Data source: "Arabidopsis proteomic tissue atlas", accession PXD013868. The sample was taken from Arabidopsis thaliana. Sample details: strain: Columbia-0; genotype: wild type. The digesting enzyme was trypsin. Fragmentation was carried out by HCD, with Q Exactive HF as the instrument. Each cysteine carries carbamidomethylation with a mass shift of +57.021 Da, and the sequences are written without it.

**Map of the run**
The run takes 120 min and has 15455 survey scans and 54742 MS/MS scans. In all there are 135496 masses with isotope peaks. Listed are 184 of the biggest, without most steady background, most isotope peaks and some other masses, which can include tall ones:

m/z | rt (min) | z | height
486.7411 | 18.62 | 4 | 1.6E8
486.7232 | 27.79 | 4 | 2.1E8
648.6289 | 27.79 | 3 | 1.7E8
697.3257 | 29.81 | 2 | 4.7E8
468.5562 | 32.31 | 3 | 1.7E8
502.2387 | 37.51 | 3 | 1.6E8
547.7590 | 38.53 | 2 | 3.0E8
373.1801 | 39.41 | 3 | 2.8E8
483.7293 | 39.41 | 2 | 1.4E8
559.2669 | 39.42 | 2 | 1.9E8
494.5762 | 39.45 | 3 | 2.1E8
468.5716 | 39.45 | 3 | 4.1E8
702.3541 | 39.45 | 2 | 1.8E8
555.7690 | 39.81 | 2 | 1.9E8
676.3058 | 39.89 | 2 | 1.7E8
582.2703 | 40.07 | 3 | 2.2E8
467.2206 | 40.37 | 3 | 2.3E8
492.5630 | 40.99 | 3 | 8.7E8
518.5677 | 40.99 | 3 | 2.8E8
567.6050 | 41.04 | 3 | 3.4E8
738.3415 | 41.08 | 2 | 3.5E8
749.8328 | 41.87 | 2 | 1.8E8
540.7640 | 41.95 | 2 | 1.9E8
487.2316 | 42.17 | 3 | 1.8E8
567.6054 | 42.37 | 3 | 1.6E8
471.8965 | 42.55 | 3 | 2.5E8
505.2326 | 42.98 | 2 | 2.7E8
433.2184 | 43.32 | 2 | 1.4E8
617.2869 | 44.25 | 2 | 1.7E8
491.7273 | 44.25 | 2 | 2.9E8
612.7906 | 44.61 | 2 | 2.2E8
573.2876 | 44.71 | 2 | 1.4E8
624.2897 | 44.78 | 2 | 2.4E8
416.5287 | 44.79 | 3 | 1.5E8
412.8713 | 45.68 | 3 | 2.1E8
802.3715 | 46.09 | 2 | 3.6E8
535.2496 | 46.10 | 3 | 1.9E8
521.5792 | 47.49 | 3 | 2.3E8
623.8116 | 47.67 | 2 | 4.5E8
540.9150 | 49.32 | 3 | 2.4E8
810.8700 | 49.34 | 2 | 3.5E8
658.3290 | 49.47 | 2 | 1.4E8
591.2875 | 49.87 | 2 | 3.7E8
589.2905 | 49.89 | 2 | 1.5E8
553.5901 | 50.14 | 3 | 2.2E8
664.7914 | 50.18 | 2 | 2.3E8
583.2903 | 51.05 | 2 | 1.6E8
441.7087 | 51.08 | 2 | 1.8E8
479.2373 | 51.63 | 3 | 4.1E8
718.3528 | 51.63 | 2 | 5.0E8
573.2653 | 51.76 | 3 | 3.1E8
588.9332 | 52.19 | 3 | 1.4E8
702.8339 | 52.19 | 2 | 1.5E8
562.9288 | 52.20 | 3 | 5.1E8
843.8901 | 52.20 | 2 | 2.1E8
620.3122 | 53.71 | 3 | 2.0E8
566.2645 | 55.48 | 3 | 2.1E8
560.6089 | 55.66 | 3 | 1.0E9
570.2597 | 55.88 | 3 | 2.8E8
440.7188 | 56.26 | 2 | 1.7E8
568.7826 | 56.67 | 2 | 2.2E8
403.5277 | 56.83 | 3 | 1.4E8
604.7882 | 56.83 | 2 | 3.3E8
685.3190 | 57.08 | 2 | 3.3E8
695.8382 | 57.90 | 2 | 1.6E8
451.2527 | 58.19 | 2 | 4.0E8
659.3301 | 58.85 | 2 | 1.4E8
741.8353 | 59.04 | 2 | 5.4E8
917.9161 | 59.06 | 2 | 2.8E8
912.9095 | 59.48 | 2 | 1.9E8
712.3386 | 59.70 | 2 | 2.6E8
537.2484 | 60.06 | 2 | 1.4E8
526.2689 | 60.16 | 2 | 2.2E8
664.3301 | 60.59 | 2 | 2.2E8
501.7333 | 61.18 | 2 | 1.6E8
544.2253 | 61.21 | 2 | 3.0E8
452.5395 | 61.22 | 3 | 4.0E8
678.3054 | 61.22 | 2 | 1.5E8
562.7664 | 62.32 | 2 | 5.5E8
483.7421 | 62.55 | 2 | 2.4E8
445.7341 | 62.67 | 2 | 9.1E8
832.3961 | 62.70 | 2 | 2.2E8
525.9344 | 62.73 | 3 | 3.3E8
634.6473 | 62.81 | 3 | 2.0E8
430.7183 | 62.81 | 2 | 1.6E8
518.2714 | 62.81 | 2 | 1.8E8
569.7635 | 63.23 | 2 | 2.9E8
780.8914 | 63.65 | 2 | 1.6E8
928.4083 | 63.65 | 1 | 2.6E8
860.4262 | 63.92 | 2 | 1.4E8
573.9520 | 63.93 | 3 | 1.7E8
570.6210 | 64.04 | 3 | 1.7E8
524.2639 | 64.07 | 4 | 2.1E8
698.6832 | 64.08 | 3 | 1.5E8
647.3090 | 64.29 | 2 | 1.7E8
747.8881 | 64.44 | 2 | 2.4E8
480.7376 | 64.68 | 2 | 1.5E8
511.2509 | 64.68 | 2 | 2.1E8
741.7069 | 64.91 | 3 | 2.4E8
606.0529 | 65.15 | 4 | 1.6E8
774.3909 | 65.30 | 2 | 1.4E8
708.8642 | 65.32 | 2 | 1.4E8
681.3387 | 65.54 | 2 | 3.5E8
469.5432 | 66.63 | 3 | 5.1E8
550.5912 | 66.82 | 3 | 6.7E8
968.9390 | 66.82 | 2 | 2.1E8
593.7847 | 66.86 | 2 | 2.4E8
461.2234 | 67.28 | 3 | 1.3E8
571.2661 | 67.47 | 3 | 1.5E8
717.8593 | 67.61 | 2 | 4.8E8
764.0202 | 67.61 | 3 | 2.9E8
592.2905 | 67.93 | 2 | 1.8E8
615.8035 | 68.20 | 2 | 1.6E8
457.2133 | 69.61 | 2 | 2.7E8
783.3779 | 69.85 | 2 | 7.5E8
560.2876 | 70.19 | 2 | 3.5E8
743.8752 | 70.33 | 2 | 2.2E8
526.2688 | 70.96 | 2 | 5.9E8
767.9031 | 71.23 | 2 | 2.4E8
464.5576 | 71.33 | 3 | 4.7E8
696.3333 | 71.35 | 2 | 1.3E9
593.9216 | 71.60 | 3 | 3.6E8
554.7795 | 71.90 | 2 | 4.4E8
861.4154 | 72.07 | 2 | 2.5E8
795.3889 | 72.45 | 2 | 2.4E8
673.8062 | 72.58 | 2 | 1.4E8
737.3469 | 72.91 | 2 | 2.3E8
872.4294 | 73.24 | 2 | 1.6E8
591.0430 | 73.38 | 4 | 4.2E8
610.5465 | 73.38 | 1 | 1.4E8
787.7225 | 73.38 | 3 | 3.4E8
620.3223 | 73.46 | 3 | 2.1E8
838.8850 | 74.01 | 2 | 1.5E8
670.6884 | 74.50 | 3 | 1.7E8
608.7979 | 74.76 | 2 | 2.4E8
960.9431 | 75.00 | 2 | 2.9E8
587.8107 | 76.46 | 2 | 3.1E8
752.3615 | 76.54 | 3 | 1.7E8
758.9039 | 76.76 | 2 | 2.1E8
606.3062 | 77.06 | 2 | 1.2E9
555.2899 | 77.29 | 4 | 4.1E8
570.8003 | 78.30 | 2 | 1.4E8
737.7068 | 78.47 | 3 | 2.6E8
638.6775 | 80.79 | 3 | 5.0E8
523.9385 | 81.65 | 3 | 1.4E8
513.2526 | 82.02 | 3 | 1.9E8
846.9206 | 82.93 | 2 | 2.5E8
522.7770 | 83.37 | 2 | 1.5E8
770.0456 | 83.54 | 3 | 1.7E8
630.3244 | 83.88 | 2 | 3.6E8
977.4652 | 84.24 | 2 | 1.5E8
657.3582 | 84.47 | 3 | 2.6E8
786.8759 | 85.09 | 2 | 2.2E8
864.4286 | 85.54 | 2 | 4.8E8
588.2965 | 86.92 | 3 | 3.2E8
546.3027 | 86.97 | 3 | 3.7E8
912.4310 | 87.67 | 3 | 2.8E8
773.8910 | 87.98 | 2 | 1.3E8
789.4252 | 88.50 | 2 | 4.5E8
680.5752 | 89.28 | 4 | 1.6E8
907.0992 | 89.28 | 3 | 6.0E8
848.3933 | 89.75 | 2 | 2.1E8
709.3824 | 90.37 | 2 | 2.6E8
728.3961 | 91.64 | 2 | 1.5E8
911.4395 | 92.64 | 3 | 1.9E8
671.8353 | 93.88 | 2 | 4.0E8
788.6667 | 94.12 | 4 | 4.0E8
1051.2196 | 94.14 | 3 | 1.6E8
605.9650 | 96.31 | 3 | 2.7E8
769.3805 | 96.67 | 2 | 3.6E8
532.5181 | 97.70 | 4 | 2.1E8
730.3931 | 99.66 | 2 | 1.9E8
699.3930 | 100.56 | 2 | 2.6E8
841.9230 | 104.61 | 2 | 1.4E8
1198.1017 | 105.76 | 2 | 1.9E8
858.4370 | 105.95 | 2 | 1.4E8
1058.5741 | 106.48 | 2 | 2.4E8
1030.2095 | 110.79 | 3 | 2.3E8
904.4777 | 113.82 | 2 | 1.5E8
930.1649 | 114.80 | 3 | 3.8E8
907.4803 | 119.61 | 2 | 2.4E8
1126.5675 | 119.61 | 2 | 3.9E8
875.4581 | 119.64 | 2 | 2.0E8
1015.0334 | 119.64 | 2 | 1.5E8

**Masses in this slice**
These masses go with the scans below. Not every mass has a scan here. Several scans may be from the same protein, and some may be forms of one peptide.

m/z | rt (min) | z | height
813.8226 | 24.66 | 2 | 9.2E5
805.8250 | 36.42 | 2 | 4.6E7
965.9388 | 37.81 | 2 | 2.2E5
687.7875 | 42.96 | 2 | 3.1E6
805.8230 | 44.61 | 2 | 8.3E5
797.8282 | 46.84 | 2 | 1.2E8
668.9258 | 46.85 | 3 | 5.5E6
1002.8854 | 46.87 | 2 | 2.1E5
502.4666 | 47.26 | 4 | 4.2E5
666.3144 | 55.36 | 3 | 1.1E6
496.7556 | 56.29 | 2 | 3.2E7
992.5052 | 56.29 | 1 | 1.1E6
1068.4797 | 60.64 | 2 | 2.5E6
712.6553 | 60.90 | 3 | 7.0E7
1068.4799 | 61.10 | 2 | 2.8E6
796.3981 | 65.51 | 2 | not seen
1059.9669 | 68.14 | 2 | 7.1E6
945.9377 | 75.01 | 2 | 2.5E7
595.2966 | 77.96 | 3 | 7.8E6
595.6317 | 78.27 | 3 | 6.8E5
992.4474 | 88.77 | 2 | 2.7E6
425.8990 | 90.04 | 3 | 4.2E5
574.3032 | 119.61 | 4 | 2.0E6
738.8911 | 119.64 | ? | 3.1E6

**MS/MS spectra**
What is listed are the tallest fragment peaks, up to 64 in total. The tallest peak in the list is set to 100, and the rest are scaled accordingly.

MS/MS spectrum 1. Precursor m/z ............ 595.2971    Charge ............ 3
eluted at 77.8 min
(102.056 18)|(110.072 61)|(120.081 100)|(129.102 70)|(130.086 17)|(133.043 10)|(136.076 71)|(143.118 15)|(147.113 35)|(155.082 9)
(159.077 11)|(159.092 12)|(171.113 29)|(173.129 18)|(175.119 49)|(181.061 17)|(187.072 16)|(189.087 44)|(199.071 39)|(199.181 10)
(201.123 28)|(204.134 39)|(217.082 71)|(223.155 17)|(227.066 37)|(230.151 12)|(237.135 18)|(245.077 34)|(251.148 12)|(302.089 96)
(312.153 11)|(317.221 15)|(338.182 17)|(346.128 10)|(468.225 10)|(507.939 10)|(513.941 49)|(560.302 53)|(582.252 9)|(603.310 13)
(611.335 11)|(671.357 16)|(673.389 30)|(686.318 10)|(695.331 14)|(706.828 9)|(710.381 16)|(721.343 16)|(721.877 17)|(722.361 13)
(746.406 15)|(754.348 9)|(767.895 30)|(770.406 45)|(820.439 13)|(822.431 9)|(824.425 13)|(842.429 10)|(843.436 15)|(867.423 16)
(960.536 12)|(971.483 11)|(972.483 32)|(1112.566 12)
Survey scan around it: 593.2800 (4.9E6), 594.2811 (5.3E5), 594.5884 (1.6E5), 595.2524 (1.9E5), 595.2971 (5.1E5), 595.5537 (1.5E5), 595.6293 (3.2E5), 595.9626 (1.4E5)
Leading candidate: EDPTTKYEFLNELGK
Conf.: 0.99
Other contenders: nothing close
Protein: Serine/threonine-protein kinase 1 (SIK1, O24527)
Assignments:
147.113: y1+
204.134: y2+
317.221: y3+
560.302: y5+
673.389: y6+
1112.566: y9+
671.357: y11++
721.877: y12++
770.406: y13++
513.941: y13+++
245.077: b2+
129.102: y1-H2O+
130.086: y1-NH3+
227.066: b2-H2O+
102.056: a1+
217.082: a2+
120.081: imm F
136.076: imm Y

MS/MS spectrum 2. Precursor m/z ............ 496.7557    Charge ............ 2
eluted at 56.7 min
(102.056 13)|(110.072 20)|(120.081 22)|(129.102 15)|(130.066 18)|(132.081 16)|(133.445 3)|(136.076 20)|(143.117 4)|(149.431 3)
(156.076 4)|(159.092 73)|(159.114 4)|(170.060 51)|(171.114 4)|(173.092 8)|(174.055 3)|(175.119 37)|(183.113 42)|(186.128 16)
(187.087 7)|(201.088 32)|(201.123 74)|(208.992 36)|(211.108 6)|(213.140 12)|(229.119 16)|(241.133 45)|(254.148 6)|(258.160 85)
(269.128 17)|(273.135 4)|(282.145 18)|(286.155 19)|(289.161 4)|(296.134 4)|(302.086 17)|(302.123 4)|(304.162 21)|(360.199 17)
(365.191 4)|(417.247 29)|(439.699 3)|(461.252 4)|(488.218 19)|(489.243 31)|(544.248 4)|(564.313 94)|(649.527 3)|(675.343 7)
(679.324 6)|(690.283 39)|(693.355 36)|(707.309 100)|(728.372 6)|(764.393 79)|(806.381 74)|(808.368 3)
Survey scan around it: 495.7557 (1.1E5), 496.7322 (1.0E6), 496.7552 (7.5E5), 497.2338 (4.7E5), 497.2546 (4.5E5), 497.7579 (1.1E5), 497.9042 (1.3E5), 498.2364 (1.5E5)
Leading candidate: EVAEFIER
Conf.: 0.95
Other contenders: nothing close
Protein: Glutamate--glyoxylate aminotransferase 2 (GGAT2, Q9S7E9)
Assignments:
175.119: y1+
304.162: y2+
417.247: y3+
564.313: y4+
693.355: y5+
764.393: y6+
229.119: b2+
286.155: y2-H2O+
675.343: y5-H2O+
211.108: b2-H2O+
282.145: b3-H2O+
102.056: a1+
201.123: a2+
120.081: imm F

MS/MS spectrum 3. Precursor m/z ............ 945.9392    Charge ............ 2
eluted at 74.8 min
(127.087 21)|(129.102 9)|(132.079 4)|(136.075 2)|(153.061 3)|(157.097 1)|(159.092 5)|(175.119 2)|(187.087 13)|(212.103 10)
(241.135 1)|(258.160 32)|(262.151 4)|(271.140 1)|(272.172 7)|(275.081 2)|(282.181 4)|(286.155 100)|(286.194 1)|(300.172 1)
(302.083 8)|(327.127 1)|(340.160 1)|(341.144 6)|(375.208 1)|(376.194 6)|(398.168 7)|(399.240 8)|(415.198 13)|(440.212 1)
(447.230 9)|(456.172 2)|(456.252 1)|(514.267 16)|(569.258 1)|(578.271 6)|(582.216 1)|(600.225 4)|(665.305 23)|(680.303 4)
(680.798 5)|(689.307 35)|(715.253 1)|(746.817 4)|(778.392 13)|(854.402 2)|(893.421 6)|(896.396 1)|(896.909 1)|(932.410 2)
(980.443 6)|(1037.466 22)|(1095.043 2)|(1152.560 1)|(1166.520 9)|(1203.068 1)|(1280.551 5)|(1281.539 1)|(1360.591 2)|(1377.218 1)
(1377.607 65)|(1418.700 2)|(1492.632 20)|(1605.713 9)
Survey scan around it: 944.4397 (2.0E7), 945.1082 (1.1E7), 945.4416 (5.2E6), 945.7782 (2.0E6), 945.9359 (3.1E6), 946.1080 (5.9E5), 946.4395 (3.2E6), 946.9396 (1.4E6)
Leading candidate: VWLDPNEGSDISMANSR
Conf.: 0.95
Other contenders: nothing close
Protein: Large ribosomal subunit protein eL19y (RPL19C, P49693)
Assignments:
175.119: y1+
262.151: y2+
376.194: y3+
447.230: y4+
578.271: y5+
665.305: y6+
778.392: y7+
893.421: y8+
980.443: y9+
1037.466: y10+
1166.520: y11+
1280.551: y12+
1377.607: y13+
689.307: y13++
1492.632: y14+
746.817: y14++
1605.713: y15+
896.396: y16++
286.155: b2+
399.240: b3+
514.267: b4+
854.402: b7+
1360.591: y13-NH3+
680.303: y13-H2O++
680.798: y13-NH3++
258.160: a2+
212.103: int PN
300.172: int WL
327.127: int DPN
341.144: int PNE
398.168: int PNEG
415.198: int WLD
440.212: int LDPN
456.172: int DPNE
600.225: int PNEGSD
159.092: imm W

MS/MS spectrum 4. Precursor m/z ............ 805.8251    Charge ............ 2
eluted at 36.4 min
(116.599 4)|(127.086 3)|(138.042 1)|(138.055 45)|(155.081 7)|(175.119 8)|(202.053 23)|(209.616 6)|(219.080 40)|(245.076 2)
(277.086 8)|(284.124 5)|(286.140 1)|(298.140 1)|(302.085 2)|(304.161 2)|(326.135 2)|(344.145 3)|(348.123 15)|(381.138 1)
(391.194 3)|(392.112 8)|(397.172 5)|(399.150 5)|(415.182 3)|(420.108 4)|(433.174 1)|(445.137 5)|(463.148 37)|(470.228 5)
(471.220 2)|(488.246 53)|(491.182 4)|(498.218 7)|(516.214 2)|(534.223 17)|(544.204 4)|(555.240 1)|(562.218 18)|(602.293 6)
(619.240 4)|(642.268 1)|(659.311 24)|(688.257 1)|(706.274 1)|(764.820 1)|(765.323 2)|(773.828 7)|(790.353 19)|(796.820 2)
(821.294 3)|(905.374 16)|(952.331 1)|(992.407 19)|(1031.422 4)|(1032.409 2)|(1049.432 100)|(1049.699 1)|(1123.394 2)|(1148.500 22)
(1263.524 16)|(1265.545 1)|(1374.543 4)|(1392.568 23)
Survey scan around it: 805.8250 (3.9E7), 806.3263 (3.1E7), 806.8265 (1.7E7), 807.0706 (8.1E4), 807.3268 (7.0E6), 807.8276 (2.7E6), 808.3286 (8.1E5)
Leading candidate: AM(+15.99)EDVGSDMGNPSER
Conf.: 0.99
Other contenders: nothing close
Protein: Peptidyl-prolyl cis-trans isomerase CYP19-3 (CYP19-3, Q38867)
Assignments:
175.119: y1+
304.161: y2+
391.194: y3+
488.246: y4+
602.293: y5+
659.311: y6+
790.353: y7+
905.374: y8+
992.407: y9+
1049.432: y10+
1148.500: y11+
1263.524: y12+
1392.568: y13+
219.080: b2+
348.123: b3+
463.148: b4+
562.218: b5+
619.240: b6+
706.274: b7+
821.294: b8+
952.331: b9+
1123.394: b11+
471.220: y4-NH3+
1031.422: y10-H2O+
1032.409: y10-NH3+
516.214: y10-H2O++
155.081: b2-CH4SO+
284.124: b3-CH4SO+
399.150: b4-CH4SO+
445.137: b4-H2O+
498.218: b5-CH4SO+
544.204: b5-H2O+
555.240: b6-CH4SO+
688.257: b7-H2O+
534.223: a5+
773.828: prec-CH4SO++
796.820: prec-H2O++
245.076: int ED
277.086: int M(+15.99)E
326.135: int EDV-H2O
344.145: int EDV
392.112: int M(+15.99)ED
491.182: int M(+15.99)EDV

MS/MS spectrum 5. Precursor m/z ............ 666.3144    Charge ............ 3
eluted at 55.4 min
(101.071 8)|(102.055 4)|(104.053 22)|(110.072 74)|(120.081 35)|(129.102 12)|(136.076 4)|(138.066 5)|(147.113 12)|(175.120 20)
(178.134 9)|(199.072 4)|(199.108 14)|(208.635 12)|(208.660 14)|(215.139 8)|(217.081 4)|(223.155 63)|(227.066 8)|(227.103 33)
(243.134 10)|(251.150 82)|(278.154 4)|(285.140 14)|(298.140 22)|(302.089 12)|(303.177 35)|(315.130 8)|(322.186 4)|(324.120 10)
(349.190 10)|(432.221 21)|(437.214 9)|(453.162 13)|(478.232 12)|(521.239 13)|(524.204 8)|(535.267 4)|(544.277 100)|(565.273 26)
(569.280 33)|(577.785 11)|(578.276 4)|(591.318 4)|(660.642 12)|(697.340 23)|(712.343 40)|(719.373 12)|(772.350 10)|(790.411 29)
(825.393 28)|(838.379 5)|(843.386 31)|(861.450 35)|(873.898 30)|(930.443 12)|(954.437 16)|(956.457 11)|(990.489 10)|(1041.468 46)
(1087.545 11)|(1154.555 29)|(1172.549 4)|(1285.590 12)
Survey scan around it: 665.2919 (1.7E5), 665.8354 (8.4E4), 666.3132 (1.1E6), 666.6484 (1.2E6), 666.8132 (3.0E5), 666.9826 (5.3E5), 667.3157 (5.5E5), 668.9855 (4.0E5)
Leading candidate: HLADQFMLSEQQHEQR
Conf.: 0.99
Other contenders: nothing close
Protein: Alpha-taxilin-like protein (At5g50840, F4KAG0)
Assignments:
175.120: y1+
303.177: y2+
432.221: y3+
569.280: y4+
285.140: y4++
697.340: y5+
825.393: y6+
954.437: y7+
1041.468: y8+
521.239: y8++
1154.555: y9+
577.785: y9++
1285.590: y10+
838.379: y13++
873.898: y14++
930.443: y15++
251.150: b2+
322.186: b3+
437.214: b4+
565.273: b5+
712.343: b6+
843.386: b7+
956.457: b8+
1172.549: b10+
772.350: y12-NH3++
223.155: a2+
660.642: prec-NH3+++
199.072: int SE-H2O
217.081: int SE
315.130: int ADQ
101.071: imm Q
102.055: imm E
104.053: imm M
110.072: imm H
120.081: imm F
Looks chimeric with: EDPEAAQIEAMK, 2+, precursor 666.31. Ions: y1+ 147.113, y2+ 278.154, y3+ 349.190, y4+ 478.232, y5+ 591.318, y6+ 719.373, y7+ 790.411, y8+ 861.450, y9+ 990.489, y10+ 1087.545

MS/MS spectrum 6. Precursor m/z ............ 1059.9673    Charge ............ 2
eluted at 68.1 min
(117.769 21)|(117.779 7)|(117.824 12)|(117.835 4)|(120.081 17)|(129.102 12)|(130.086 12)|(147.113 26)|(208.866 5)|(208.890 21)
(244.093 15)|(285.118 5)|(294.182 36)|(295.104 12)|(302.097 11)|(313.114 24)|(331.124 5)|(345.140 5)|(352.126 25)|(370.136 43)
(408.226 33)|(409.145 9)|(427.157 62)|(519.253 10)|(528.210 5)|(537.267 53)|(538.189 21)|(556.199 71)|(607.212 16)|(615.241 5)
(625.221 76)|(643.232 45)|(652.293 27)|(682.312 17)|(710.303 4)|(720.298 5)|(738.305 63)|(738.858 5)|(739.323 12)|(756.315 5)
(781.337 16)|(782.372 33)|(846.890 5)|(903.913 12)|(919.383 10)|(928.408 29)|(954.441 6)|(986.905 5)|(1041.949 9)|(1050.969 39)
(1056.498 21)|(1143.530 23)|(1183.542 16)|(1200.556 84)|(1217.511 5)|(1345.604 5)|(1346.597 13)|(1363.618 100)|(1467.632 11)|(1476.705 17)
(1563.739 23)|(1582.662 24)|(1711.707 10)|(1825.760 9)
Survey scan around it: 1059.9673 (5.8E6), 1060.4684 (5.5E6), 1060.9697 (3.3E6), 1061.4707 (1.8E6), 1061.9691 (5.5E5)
Leading candidate: GN(-17.03)GTGGESIYGSKFEDENFK
Conf.: 0.70
Other contenders: nothing close
Protein: Peptidyl-prolyl cis-trans isomerase CYP19-3 (CYP19-3, Q38867), if the peptide is right
Assignments:
147.113: y1+
294.182: y2+
408.226: y3+
537.267: y4+
652.293: y5+
781.337: y6+
928.408: y7+
1056.498: y8+
1143.530: y9+
1200.556: y10+
1363.618: y11+
682.312: y11++
1476.705: y12+
738.858: y12++
1563.739: y13+
782.372: y13++
846.890: y14++
903.913: y16++
954.441: y17++
313.114: b4+
370.136: b5+
427.157: b6+
556.199: b7+
643.232: b8+
756.315: b9+
919.383: b10+
1467.632: b15+
1582.662: b16+
1711.707: b17+
1825.760: b18+
986.905: b19++
129.102: y1-H2O+
130.086: y1-NH3+
519.253: y4-H2O+
1183.542: y10-NH3+
1345.604: y11-H2O+
1346.597: y11-NH3+
295.104: b4-H2O+
352.126: b5-H2O+
409.145: b6-H2O+
538.189: b7-H2O+
625.221: b8-H2O+
738.305: b9-H2O+
285.118: a4+
615.241: a8+
1050.969: prec-H2O++
244.093: int EN
331.124: int GGES
345.140: int TGGE
120.081: imm F

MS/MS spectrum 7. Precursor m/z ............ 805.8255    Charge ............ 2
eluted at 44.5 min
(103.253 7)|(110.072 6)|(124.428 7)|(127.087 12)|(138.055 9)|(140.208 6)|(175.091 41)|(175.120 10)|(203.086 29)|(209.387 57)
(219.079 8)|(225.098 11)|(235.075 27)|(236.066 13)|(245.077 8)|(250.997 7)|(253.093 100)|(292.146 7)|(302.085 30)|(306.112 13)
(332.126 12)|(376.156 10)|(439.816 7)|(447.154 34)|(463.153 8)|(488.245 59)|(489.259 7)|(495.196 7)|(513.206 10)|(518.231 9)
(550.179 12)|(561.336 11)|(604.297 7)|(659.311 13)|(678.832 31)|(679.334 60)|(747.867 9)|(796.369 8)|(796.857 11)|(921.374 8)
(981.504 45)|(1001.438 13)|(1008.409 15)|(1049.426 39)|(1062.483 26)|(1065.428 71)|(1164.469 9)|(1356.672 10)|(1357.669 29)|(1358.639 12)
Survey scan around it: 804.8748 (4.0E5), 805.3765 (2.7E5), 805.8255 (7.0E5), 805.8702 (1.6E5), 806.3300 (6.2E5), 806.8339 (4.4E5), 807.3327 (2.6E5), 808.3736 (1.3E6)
The same precursor as scan 4, but 8 min later. A modification may sit on another residue here, which would move the fragments between the two sites. The peaks in common include that scan's y1+, y4+ and y6+.
Leading candidate: AMEDVGSDM(+15.99)GNPSER
Conf.: 0.99
Other contenders: nothing close
Protein: Peptidyl-prolyl cis-trans isomerase CYP19-3 (CYP19-3, Q38867)
Assignments:
175.120: y1+
488.245: y4+
659.311: y6+
921.374: y8+
1008.409: y9+
1065.428: y10+
203.086: b2+
332.126: b3+
447.154: b4+
175.091: a2+

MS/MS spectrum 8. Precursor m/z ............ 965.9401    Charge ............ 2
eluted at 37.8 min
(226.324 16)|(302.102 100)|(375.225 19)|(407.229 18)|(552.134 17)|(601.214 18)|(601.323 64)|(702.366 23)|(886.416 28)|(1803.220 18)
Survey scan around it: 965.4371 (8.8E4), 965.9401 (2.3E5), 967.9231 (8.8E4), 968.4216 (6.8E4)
Leading candidate: ASPANNEDVNSETPEVEK picked at isotope +1
Conf.: 0.60
Other contenders: nothing close
Protein: Meiosis-specific protein ASY3 (ASY3, Q0WR66), if the peptide is right
Assignments:
375.225: y3+
601.323: y5+
702.366: y6+
886.416: y16++

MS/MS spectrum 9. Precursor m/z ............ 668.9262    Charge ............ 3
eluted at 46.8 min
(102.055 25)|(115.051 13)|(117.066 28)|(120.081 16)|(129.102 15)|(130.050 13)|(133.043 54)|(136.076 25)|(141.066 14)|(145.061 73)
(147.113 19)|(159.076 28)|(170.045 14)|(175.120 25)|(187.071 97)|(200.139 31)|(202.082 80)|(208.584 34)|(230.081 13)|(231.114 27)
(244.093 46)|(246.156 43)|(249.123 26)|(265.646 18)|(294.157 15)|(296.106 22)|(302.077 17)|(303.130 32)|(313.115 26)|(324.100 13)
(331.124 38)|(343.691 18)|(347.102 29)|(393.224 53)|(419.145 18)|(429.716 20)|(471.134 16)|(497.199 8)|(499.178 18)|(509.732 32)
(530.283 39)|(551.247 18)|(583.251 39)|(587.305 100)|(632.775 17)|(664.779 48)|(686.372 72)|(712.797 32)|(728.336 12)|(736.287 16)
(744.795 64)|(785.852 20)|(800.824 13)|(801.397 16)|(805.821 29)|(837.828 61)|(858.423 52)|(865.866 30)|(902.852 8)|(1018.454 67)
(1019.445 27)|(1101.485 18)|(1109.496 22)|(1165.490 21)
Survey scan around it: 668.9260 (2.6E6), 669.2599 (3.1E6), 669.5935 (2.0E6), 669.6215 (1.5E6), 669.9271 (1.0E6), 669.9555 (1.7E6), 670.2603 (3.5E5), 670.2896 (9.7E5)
Leading candidate: SGGEGECYM(+15.99)CGDVGHFAR
Conf.: 0.99
Other contenders: nothing close
Protein: Cold shock domain-containing protein 3 (CSP3, Q94C69)
Assignments:
175.120: y1+
246.156: y2+
393.224: y3+
530.283: y4+
265.646: y4++
587.305: y5+
294.157: y5++
686.372: y6+
343.691: y6++
801.397: y7+
858.423: y8+
429.716: y8++
1018.454: y9+
509.732: y9++
1165.490: y10+
583.251: y10++
664.779: y11++
744.795: y12++
837.828: y14++
145.061: b2+
202.082: b3+
331.124: b4+
1101.485: y10-CH4SO+
551.247: y10-CH4SO++
712.797: y12-CH4SO++
736.287: y12-NH3++
313.115: b4-H2O+
499.178: b6-H2O+
117.066: a2+
303.130: a4+
115.051: int GG
159.076: int GE-CO
187.071: int GE
244.093: int GGE
296.106: int CY-CO
324.100: int CY
347.102: int GEC
471.134: int CYM(+15.99)
102.055: imm E
120.081: imm F
133.043: imm C(cam)
136.076: imm Y

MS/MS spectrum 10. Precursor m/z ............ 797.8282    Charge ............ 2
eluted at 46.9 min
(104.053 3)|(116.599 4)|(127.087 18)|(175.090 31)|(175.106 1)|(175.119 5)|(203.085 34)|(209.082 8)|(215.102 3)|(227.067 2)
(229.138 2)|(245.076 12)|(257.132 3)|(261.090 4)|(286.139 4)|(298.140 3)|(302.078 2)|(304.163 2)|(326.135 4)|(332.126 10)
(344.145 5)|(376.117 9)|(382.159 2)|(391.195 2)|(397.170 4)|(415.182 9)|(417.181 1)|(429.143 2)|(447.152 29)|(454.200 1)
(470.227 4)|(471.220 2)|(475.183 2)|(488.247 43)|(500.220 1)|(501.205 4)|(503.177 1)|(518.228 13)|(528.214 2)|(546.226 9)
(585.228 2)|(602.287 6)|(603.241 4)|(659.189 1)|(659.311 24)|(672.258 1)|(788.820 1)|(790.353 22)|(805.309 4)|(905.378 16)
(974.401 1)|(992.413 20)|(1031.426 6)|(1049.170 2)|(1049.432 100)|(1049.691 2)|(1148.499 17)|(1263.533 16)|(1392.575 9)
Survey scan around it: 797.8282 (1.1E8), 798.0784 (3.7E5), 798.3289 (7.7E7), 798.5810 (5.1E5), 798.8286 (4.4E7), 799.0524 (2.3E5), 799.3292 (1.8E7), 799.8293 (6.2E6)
Compared with scan 4, the neutral mass is about 15.99 Da lighter. Recurring here: scan 4's y6+, y7+, y8+, y9+, y10+, y11+, y12+ and y13+. Moved by the same mass: scan 4's b2+ to 203.085, b3+ to 332.126, b4+ to 447.152, b5+ to 546.226, b6+ to 603.241.
Leading candidate: AMEDVGSDMGNPSER
Conf.: 0.99
Other contenders: nothing close
Protein: Peptidyl-prolyl cis-trans isomerase CYP19-3 (CYP19-3, Q38867)
Assignments:
175.119: y1+
304.163: y2+
391.195: y3+
488.247: y4+
602.287: y5+
659.311: y6+
790.353: y7+
905.378: y8+
992.413: y9+
1049.432: y10+
1148.499: y11+
1263.533: y12+
1392.575: y13+
203.085: b2+
332.126: b3+
447.152: b4+
546.226: b5+
603.241: b6+
805.309: b8+
471.220: y4-NH3+
974.401: y9-H2O+
1031.426: y10-H2O+
429.143: b4-H2O+
528.214: b5-H2O+
585.228: b6-H2O+
672.258: b7-H2O+
175.090: a2+
518.228: a5+
788.820: prec-H2O++
215.102: int DV
227.067: int ED-H2O
245.076: int ED
261.090: int ME
326.135: int EDV-H2O
344.145: int EDV
376.117: int MED
475.183: int MEDV
104.053: imm M

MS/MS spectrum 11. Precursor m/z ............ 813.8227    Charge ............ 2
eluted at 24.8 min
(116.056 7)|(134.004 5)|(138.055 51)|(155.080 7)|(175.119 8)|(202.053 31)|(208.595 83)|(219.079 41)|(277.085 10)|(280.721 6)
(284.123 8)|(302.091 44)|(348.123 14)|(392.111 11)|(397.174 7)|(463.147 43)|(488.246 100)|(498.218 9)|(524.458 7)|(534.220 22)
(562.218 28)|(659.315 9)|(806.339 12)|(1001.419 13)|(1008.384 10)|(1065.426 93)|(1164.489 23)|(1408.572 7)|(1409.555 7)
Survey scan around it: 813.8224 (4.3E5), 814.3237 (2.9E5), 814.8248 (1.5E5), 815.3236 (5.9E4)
Relative to scan 7, the neutral mass is about 15.99 Da heavier. The peaks in common include scan 7's y1+, y4+, y6+ and y10+. Shifted by that mass: scan 7's b2+ to 219.079, b3+ to 348.123, b4+ to 463.147.
Leading candidate: AM(+15.99)EDVGSDM(+15.99)GNPSER
Conf.: 0.99
Other contenders: nothing close
Protein: Peptidyl-prolyl cis-trans isomerase CYP19-3 (CYP19-3, Q38867)
Assignments:
175.119: y1+
488.246: y4+
659.315: y6+
806.339: y7+
1065.426: y10+
1164.489: y11+
1408.572: y13+
219.079: b2+
348.123: b3+
463.147: b4+
562.218: b5+
155.080: b2-CH4SO+
284.123: b3-CH4SO+
498.218: b5-CH4SO+
534.220: a5+
277.085: int M(+15.99)E
392.111: int M(+15.99)ED

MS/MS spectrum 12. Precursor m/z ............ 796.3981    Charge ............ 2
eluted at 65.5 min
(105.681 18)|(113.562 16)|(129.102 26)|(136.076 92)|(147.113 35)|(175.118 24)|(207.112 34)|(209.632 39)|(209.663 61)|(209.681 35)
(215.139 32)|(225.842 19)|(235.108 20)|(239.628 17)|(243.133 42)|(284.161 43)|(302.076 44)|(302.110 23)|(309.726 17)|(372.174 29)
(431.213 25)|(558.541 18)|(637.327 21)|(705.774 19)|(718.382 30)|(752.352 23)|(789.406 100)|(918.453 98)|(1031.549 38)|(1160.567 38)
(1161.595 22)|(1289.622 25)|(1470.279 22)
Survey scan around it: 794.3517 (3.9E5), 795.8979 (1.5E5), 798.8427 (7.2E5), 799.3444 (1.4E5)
Leading candidate: STIEELEANQSELK picked at isotope +1
Conf.: 0.99
Other contenders: nothing close
Protein: Meiosis-specific protein ASY3 (ASY3, Q0WR66)
Assignments:
147.113: y1+
718.382: y6+
789.406: y7+
918.453: y8+
1031.549: y9+
1160.567: y10+
1289.622: y11+
431.213: b4+
129.102: y1-H2O+
284.161: b3-H2O+
372.174: int IEE

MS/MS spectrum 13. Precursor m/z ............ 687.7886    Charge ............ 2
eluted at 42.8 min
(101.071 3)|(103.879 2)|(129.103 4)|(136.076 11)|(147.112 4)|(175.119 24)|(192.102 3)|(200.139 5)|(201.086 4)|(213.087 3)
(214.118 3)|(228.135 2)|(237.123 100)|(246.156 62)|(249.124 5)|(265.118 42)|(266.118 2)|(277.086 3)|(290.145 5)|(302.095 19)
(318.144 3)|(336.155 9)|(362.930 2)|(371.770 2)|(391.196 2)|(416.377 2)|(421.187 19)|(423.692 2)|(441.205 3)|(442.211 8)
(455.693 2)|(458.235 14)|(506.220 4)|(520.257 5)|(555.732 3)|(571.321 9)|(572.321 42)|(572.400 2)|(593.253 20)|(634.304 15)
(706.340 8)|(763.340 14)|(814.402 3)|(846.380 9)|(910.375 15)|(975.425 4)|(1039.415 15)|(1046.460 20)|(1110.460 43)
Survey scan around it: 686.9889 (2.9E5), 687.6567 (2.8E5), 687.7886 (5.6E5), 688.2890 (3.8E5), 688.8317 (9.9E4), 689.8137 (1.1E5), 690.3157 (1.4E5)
Leading candidate: TYAEM(+15.99)ENVMDR
Conf.: 0.99
Other contenders: nothing close
Protein: GrpE protein homolog 2, mitochondrial (Mge2, Q8LB47)
Assignments:
175.119: y1+
290.145: y2+
421.187: y3+
520.257: y4+
634.304: y5+
763.340: y6+
910.375: y7+
455.693: y7++
1039.415: y8+
1110.460: y9+
555.732: y9++
265.118: b2+
336.155: b3+
846.380: y7-CH4SO+
423.692: y7-CH4SO++
975.425: y8-CH4SO+
1046.460: y9-CH4SO+
318.144: b3-H2O+
237.123: a2+
201.086: int AE
214.118: int NV
277.086: int EM(+15.99)
136.076: imm Y

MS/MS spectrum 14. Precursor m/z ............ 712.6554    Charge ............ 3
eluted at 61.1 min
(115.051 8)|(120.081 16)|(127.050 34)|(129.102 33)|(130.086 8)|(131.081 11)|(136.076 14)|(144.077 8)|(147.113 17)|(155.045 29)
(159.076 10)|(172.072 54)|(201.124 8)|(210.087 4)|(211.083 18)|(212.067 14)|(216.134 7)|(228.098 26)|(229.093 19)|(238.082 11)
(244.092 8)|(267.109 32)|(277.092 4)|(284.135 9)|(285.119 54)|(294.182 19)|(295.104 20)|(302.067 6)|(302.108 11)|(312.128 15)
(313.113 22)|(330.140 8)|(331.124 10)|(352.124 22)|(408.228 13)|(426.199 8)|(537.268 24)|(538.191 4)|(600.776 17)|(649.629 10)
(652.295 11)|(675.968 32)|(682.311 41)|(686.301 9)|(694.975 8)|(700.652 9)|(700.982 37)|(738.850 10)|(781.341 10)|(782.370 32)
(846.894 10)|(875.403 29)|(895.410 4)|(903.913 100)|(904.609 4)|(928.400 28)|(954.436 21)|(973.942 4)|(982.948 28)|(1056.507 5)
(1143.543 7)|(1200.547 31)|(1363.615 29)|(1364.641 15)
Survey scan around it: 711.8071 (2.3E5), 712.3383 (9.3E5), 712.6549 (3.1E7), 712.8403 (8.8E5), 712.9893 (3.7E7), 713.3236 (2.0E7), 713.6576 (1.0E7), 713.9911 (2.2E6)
Leading candidate: GNGTGGESIYGSKFEDENFK
Conf.: 0.99
Other contenders: nothing close
Protein: Peptidyl-prolyl cis-trans isomerase CYP19-3 (CYP19-3, Q38867)
Assignments:
147.113: y1+
294.182: y2+
408.228: y3+
537.268: y4+
652.295: y5+
781.341: y6+
928.400: y7+
1056.507: y8+
1143.543: y9+
1200.547: y10+
600.776: y10++
1363.615: y11+
682.311: y11++
738.850: y12++
782.370: y13++
846.894: y14++
875.403: y15++
903.913: y16++
954.436: y17++
982.948: y18++
172.072: b2+
229.093: b3+
330.140: b4+
129.102: y1-H2O+
130.086: y1-NH3+
895.410: y16-NH3++
973.942: y18-H2O++
155.045: b2-NH3+
211.083: b3-H2O+
212.067: b3-NH3+
312.128: b4-H2O+
313.113: b4-NH3+
144.077: a2+
115.051: int GG
131.081: int GT-CO
159.076: int GT
201.124: int SI
216.134: int SK
244.092: int EN
331.124: int GGES
120.081: imm F
136.076: imm Y

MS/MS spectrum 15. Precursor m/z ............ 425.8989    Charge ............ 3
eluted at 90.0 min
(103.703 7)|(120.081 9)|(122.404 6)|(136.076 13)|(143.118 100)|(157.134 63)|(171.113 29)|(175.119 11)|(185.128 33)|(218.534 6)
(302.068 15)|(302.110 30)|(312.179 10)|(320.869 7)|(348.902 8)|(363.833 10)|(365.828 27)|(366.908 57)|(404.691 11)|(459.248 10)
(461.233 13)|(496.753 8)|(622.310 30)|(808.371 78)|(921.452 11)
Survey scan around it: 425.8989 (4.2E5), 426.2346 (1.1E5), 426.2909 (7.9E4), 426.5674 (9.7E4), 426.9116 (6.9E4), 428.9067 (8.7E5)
Leading candidate: GLLALGEYFHR
Conf.: 0.99
Other contenders: nothing close
Protein: Transcription factor TGA3 (TGA3, Q39234)
Assignments:
175.119: y1+
312.179: y2+
459.248: y3+
622.310: y4+
808.371: y6+
404.691: y6++
921.452: y7+
461.233: y7++
496.753: y8++
171.113: b2+
143.118: a2+
157.134: int LA-CO
185.128: int LA
120.081: imm F
136.076: imm Y

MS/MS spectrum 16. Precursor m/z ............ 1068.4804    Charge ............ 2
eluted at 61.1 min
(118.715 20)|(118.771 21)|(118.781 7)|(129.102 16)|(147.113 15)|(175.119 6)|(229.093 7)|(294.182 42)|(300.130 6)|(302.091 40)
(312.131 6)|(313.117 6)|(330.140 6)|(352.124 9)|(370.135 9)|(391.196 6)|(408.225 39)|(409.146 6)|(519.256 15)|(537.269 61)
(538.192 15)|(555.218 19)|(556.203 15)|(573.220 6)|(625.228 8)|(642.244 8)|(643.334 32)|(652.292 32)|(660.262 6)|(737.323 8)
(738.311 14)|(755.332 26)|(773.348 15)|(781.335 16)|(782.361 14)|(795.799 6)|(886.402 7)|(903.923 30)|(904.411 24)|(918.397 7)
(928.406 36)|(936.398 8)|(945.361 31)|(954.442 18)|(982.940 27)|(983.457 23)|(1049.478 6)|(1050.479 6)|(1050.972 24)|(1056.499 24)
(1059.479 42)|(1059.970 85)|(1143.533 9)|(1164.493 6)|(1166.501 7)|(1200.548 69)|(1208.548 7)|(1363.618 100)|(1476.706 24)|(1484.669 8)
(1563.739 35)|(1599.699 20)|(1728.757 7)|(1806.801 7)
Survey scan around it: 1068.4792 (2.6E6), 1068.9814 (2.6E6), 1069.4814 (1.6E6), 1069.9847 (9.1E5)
The same neutral mass as scan 14, at another charge and at about the same time. The peaks in common include scan 14's y8+, y9+, y10+, y11+, y13++, y16++, y17++ and y18++.
Leading candidate: GNGTGGESIYGSKFEDENFK
Conf.: 0.99
Other contenders: nothing close
Protein: Peptidyl-prolyl cis-trans isomerase CYP19-3 (CYP19-3, Q38867)
Assignments:
147.113: y1+
294.182: y2+
408.225: y3+
537.269: y4+
652.292: y5+
781.335: y6+
928.406: y7+
1056.499: y8+
1143.533: y9+
1200.548: y10+
1363.618: y11+
1476.706: y12+
1563.739: y13+
782.361: y13++
1806.801: y16+
903.923: y16++
954.442: y17++
982.940: y18++
229.093: b3+
330.140: b4+
573.220: b7+
660.262: b8+
773.348: b9+
936.398: b10+
1208.548: b13+
1484.669: b15+
1599.699: b16+
1728.757: b17+
129.102: y1-H2O+
391.196: y3-NH3+
519.256: y4-H2O+
312.131: b4-H2O+
313.117: b4-NH3+
370.135: b5-NH3+
555.218: b7-H2O+
556.203: b7-NH3+
642.244: b8-H2O+
755.332: b9-H2O+
918.397: b10-H2O+
1059.479: prec-H2O++
1059.970: prec-NH3++

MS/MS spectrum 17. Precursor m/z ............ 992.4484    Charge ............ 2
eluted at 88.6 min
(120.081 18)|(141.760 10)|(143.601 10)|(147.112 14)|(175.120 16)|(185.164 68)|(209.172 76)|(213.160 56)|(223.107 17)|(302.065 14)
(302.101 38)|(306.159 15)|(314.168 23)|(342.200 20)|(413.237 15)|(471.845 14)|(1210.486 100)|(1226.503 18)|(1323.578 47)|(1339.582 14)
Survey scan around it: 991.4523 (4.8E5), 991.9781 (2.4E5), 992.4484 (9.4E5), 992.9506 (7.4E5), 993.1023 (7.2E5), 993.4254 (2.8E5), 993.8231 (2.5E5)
Leading candidate: VLEATM(+15.99)ICIDNSEWMR
Conf.: 0.90
Other contenders: nothing close
Protein: 26S proteasome non-ATPase regulatory subunit 4 homolog (RPN10, P55034)
Assignments:
175.120: y1+
306.159: y2+
1210.486: y9+
1323.578: y10+
213.160: b2+
342.200: b3+
413.237: b4+
185.164: a2+
314.168: int LEA

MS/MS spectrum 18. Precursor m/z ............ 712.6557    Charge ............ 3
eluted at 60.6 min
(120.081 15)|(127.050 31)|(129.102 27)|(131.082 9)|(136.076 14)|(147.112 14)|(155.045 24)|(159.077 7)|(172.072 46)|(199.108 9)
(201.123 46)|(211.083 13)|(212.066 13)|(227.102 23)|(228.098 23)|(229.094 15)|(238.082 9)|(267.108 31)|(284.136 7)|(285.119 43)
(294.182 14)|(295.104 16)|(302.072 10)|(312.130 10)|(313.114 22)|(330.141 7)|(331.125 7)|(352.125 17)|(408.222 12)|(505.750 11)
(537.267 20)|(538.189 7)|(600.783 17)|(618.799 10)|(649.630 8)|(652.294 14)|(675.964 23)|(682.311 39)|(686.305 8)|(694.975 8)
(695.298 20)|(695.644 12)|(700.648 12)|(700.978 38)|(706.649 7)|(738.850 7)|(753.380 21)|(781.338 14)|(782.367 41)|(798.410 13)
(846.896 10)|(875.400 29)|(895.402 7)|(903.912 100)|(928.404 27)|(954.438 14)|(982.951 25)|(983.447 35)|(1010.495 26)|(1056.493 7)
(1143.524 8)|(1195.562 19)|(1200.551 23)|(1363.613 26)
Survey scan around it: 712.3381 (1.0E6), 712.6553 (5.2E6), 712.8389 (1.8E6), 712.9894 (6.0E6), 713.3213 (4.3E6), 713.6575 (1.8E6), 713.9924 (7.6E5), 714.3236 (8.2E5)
Same precursor as scan 14. Shared peaks include scan 14's y11++, y12++, y13++, y14++, y15++, y16++, y17++ and y18++.
Leading candidate: GNGTGGESIYGSKFEDENFK
Conf.: 0.99
Other contenders: nothing close
Protein: Peptidyl-prolyl cis-trans isomerase CYP19-3 (CYP19-3, Q38867)
Assignments:
147.112: y1+
294.182: y2+
408.222: y3+
537.267: y4+
652.294: y5+
781.338: y6+
928.404: y7+
1056.493: y8+
1143.524: y9+
1200.551: y10+
600.783: y10++
1363.613: y11+
682.311: y11++
738.850: y12++
782.367: y13++
846.896: y14++
875.400: y15++
903.912: y16++
954.438: y17++
982.951: y18++
172.072: b2+
229.094: b3+
330.141: b4+
129.102: y1-H2O+
895.402: y16-NH3++
155.045: b2-NH3+
211.083: b3-H2O+
212.066: b3-NH3+
312.130: b4-H2O+
313.114: b4-NH3+
706.649: prec-H2O+++
131.082: int GT-CO
159.077: int GT
201.123: int SI
331.125: int GGES
120.081: imm F
136.076: imm Y
983.447: y18++ isotope

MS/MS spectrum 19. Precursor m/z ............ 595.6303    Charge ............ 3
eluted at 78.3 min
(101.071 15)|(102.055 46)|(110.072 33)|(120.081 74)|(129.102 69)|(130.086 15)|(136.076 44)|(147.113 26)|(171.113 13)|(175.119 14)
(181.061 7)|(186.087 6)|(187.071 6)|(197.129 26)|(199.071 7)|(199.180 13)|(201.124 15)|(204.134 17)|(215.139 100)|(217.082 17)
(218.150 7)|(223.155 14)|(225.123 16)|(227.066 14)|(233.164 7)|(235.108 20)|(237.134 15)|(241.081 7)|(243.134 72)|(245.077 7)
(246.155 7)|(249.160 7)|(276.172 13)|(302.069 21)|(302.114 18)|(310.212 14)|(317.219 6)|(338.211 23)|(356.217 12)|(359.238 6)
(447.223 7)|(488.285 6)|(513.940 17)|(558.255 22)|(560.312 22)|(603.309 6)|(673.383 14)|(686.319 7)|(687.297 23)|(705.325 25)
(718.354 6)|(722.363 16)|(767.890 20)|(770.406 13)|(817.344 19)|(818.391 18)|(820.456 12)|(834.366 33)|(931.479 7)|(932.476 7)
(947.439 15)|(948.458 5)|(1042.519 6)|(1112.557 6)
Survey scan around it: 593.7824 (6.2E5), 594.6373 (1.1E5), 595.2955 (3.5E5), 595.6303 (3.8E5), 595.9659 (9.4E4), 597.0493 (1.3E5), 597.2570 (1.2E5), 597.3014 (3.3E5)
Leading candidate: EDPTTKYEFLNELGK picked at isotope +1
Conf.: 0.99
Other contenders: nothing close
Protein: Serine/threonine-protein kinase 1 (SIK1, O24527)
Assignments:
147.113: y1+
204.134: y2+
317.219: y3+
560.312: y5+
673.383: y6+
820.456: y7+
1112.557: y9+
770.406: y13++
513.940: y13+++
245.077: b2+
129.102: y1-H2O+
130.086: y1-NH3+
931.479: y8-H2O+
932.476: y8-NH3+
227.066: b2-H2O+
102.055: a1+
217.082: a2+
120.081: imm F
136.076: imm Y

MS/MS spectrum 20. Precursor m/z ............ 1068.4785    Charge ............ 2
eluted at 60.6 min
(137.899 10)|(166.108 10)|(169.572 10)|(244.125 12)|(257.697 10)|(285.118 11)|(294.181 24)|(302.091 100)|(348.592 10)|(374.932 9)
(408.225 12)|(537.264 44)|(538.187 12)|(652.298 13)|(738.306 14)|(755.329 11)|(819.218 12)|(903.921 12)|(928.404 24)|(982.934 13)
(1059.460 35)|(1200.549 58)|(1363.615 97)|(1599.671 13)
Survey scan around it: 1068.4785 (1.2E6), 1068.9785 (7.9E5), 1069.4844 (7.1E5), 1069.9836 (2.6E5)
The same neutral mass as scan 14, at another charge and at about the same time. Shared peaks include that scan's y3+, y4+, y5+, y7+, y10+, y11+, y16++ and y18++.
Leading candidate: GNGTGGESIYGSKFEDENFK
Conf.: 0.90
Other contenders: nothing close
Protein: Peptidyl-prolyl cis-trans isomerase CYP19-3 (CYP19-3, Q38867)
Assignments:
294.181: y2+
408.225: y3+
537.264: y4+
652.298: y5+
928.404: y7+
1200.549: y10+
1363.615: y11+
903.921: y16++
982.934: y18++
1599.671: b16+
755.329: b9-H2O+
1059.460: prec-H2O++

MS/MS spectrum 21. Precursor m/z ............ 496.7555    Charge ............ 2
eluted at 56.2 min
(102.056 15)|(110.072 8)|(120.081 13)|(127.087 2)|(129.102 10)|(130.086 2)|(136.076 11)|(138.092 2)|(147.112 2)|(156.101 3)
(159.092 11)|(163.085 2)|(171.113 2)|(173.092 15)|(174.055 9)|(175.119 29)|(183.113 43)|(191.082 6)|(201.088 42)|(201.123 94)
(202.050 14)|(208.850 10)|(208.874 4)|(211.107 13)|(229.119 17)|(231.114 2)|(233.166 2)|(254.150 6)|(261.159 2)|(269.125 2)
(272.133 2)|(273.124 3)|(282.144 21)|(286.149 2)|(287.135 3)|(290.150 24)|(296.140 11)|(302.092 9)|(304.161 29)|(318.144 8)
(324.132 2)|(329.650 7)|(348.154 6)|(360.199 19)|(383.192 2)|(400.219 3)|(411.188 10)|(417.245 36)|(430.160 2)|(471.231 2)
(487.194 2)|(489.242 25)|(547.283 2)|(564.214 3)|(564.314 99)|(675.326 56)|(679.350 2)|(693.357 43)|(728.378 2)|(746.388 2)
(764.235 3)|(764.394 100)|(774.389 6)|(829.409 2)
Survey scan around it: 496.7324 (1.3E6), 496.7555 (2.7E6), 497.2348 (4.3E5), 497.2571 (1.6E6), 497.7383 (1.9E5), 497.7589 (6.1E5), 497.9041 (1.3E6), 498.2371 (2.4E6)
Same precursor as scan 2. The peaks in common include scan 2's b2+, y1+, y2+, y3+, y4+, y5+ and y6+.
Leading candidate: EVAEFIER
Conf.: 0.98
Other contenders: nothing close
Protein: Glutamate--glyoxylate aminotransferase 2 (GGAT2, Q9S7E9)
Assignments:
175.119: y1+
304.161: y2+
417.245: y3+
564.314: y4+
693.357: y5+
764.394: y6+
229.119: b2+
286.149: y2-H2O+
287.135: y2-NH3+
400.219: y3-NH3+
547.283: y4-NH3+
746.388: y6-H2O+
211.107: b2-H2O+
282.144: b3-H2O+
411.188: b4-H2O+
102.056: a1+
201.123: a2+
171.113: int VA
173.092: int AE-CO
201.088: int AE
233.166: int FI-CO
261.159: int FI
348.154: int AEF
120.081: imm F

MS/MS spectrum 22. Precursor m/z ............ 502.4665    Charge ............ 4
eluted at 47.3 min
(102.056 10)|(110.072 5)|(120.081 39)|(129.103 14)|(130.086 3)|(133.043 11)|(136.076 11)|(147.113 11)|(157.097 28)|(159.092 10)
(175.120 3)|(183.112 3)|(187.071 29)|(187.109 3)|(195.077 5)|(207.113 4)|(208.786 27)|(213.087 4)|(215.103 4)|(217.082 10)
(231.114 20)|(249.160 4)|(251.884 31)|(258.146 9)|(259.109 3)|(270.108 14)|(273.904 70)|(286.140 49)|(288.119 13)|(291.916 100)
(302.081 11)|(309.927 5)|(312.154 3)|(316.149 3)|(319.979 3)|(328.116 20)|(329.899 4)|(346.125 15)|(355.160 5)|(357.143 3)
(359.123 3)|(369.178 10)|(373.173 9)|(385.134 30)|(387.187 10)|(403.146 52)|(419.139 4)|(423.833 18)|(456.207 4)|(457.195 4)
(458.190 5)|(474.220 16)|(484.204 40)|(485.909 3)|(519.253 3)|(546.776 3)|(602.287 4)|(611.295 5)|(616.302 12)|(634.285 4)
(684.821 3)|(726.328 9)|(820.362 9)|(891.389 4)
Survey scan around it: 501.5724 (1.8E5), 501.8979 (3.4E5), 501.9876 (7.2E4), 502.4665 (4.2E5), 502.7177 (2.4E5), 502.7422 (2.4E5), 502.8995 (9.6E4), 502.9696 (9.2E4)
Leading candidate: no reliable match

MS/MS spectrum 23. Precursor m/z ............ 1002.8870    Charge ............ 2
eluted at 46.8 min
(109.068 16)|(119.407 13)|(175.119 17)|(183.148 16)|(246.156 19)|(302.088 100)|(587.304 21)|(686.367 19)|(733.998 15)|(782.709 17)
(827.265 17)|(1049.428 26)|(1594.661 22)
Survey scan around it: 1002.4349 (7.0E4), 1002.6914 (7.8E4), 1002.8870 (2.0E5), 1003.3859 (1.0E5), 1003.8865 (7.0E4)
Same neutral mass as scan 9, at another charge and at about the same time. Shared peaks include that scan's y1+, y2+, y5+ and y6+.
Leading candidate: SGGEGECYM(+15.99)CGDVGHFAR
Conf.: 0.60
Other contenders: nothing close
Protein: Cold shock domain-containing protein 3 (CSP3, Q94C69), if the peptide is right
Assignments:
175.119: y1+
246.156: y2+
587.304: y5+
686.367: y6+

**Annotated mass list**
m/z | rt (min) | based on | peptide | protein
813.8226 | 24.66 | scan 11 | AM(+15.99)EDVGSDM(+15.99)GNPSER | CYP19-3
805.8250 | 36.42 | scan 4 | AM(+15.99)EDVGSDMGNPSER | CYP19-3
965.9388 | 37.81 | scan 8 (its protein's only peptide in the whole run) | ASPANNEDVNSETPEVEK picked at isotope +1 (uncertain) | ASY3, if the peptide is right (rests on one peptide)
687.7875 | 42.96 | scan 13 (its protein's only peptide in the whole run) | TYAEM(+15.99)ENVMDR | Mge2 (rests on one peptide)
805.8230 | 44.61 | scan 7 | AMEDVGSDM(+15.99)GNPSER | CYP19-3
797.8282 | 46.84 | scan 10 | AMEDVGSDMGNPSER | CYP19-3
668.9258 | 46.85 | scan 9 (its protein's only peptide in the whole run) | SGGEGECYM(+15.99)CGDVGHFAR | CSP3 (rests on one peptide)
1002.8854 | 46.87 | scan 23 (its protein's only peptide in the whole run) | SGGEGECYM(+15.99)CGDVGHFAR (uncertain) | CSP3, if the peptide is right (rests on one peptide)
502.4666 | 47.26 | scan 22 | unknown | -
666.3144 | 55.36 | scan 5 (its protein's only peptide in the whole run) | HLADQFMLSEQQHEQR | Alpha-taxilin-like protein (F4KAG0) (rests on one peptide)
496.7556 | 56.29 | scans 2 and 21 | EVAEFIER | GGAT2
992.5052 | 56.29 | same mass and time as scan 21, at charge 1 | EVAEFIER | GGAT2
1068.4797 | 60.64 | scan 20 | GNGTGGESIYGSKFEDENFK | CYP19-3
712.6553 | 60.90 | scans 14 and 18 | GNGTGGESIYGSKFEDENFK | CYP19-3
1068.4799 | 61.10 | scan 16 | GNGTGGESIYGSKFEDENFK | CYP19-3
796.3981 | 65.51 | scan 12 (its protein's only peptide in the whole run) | STIEELEANQSELK picked at isotope +1 | ASY3 (rests on one peptide)
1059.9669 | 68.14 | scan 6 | GN(-17.03)GTGGESIYGSKFEDENFK (uncertain) | CYP19-3, if the peptide is right
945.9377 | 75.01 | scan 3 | VWLDPNEGSDISMANSR | RPL19C
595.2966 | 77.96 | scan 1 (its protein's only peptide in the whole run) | EDPTTKYEFLNELGK | SIK1 (rests on one peptide)
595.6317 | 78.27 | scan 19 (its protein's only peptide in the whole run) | EDPTTKYEFLNELGK picked at isotope +1 | SIK1 (rests on one peptide)
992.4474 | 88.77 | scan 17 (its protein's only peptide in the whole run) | VLEATM(+15.99)ICIDNSEWMR | RPN10 (rests on one peptide)
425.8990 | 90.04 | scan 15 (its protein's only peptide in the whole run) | GLLALGEYFHR | TGA3 (rests on one peptide)
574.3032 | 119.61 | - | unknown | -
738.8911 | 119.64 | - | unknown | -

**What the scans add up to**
- Scans 4, 7, 10, 11, 14, 16, 18 and 20: 2 peptides of Peptidyl-prolyl cis-trans isomerase CYP19-3 (CYP19-3, Q38867). These scans cover residues 77-96 and 148-162 of its 176 residues. Scan 6 may belong here too.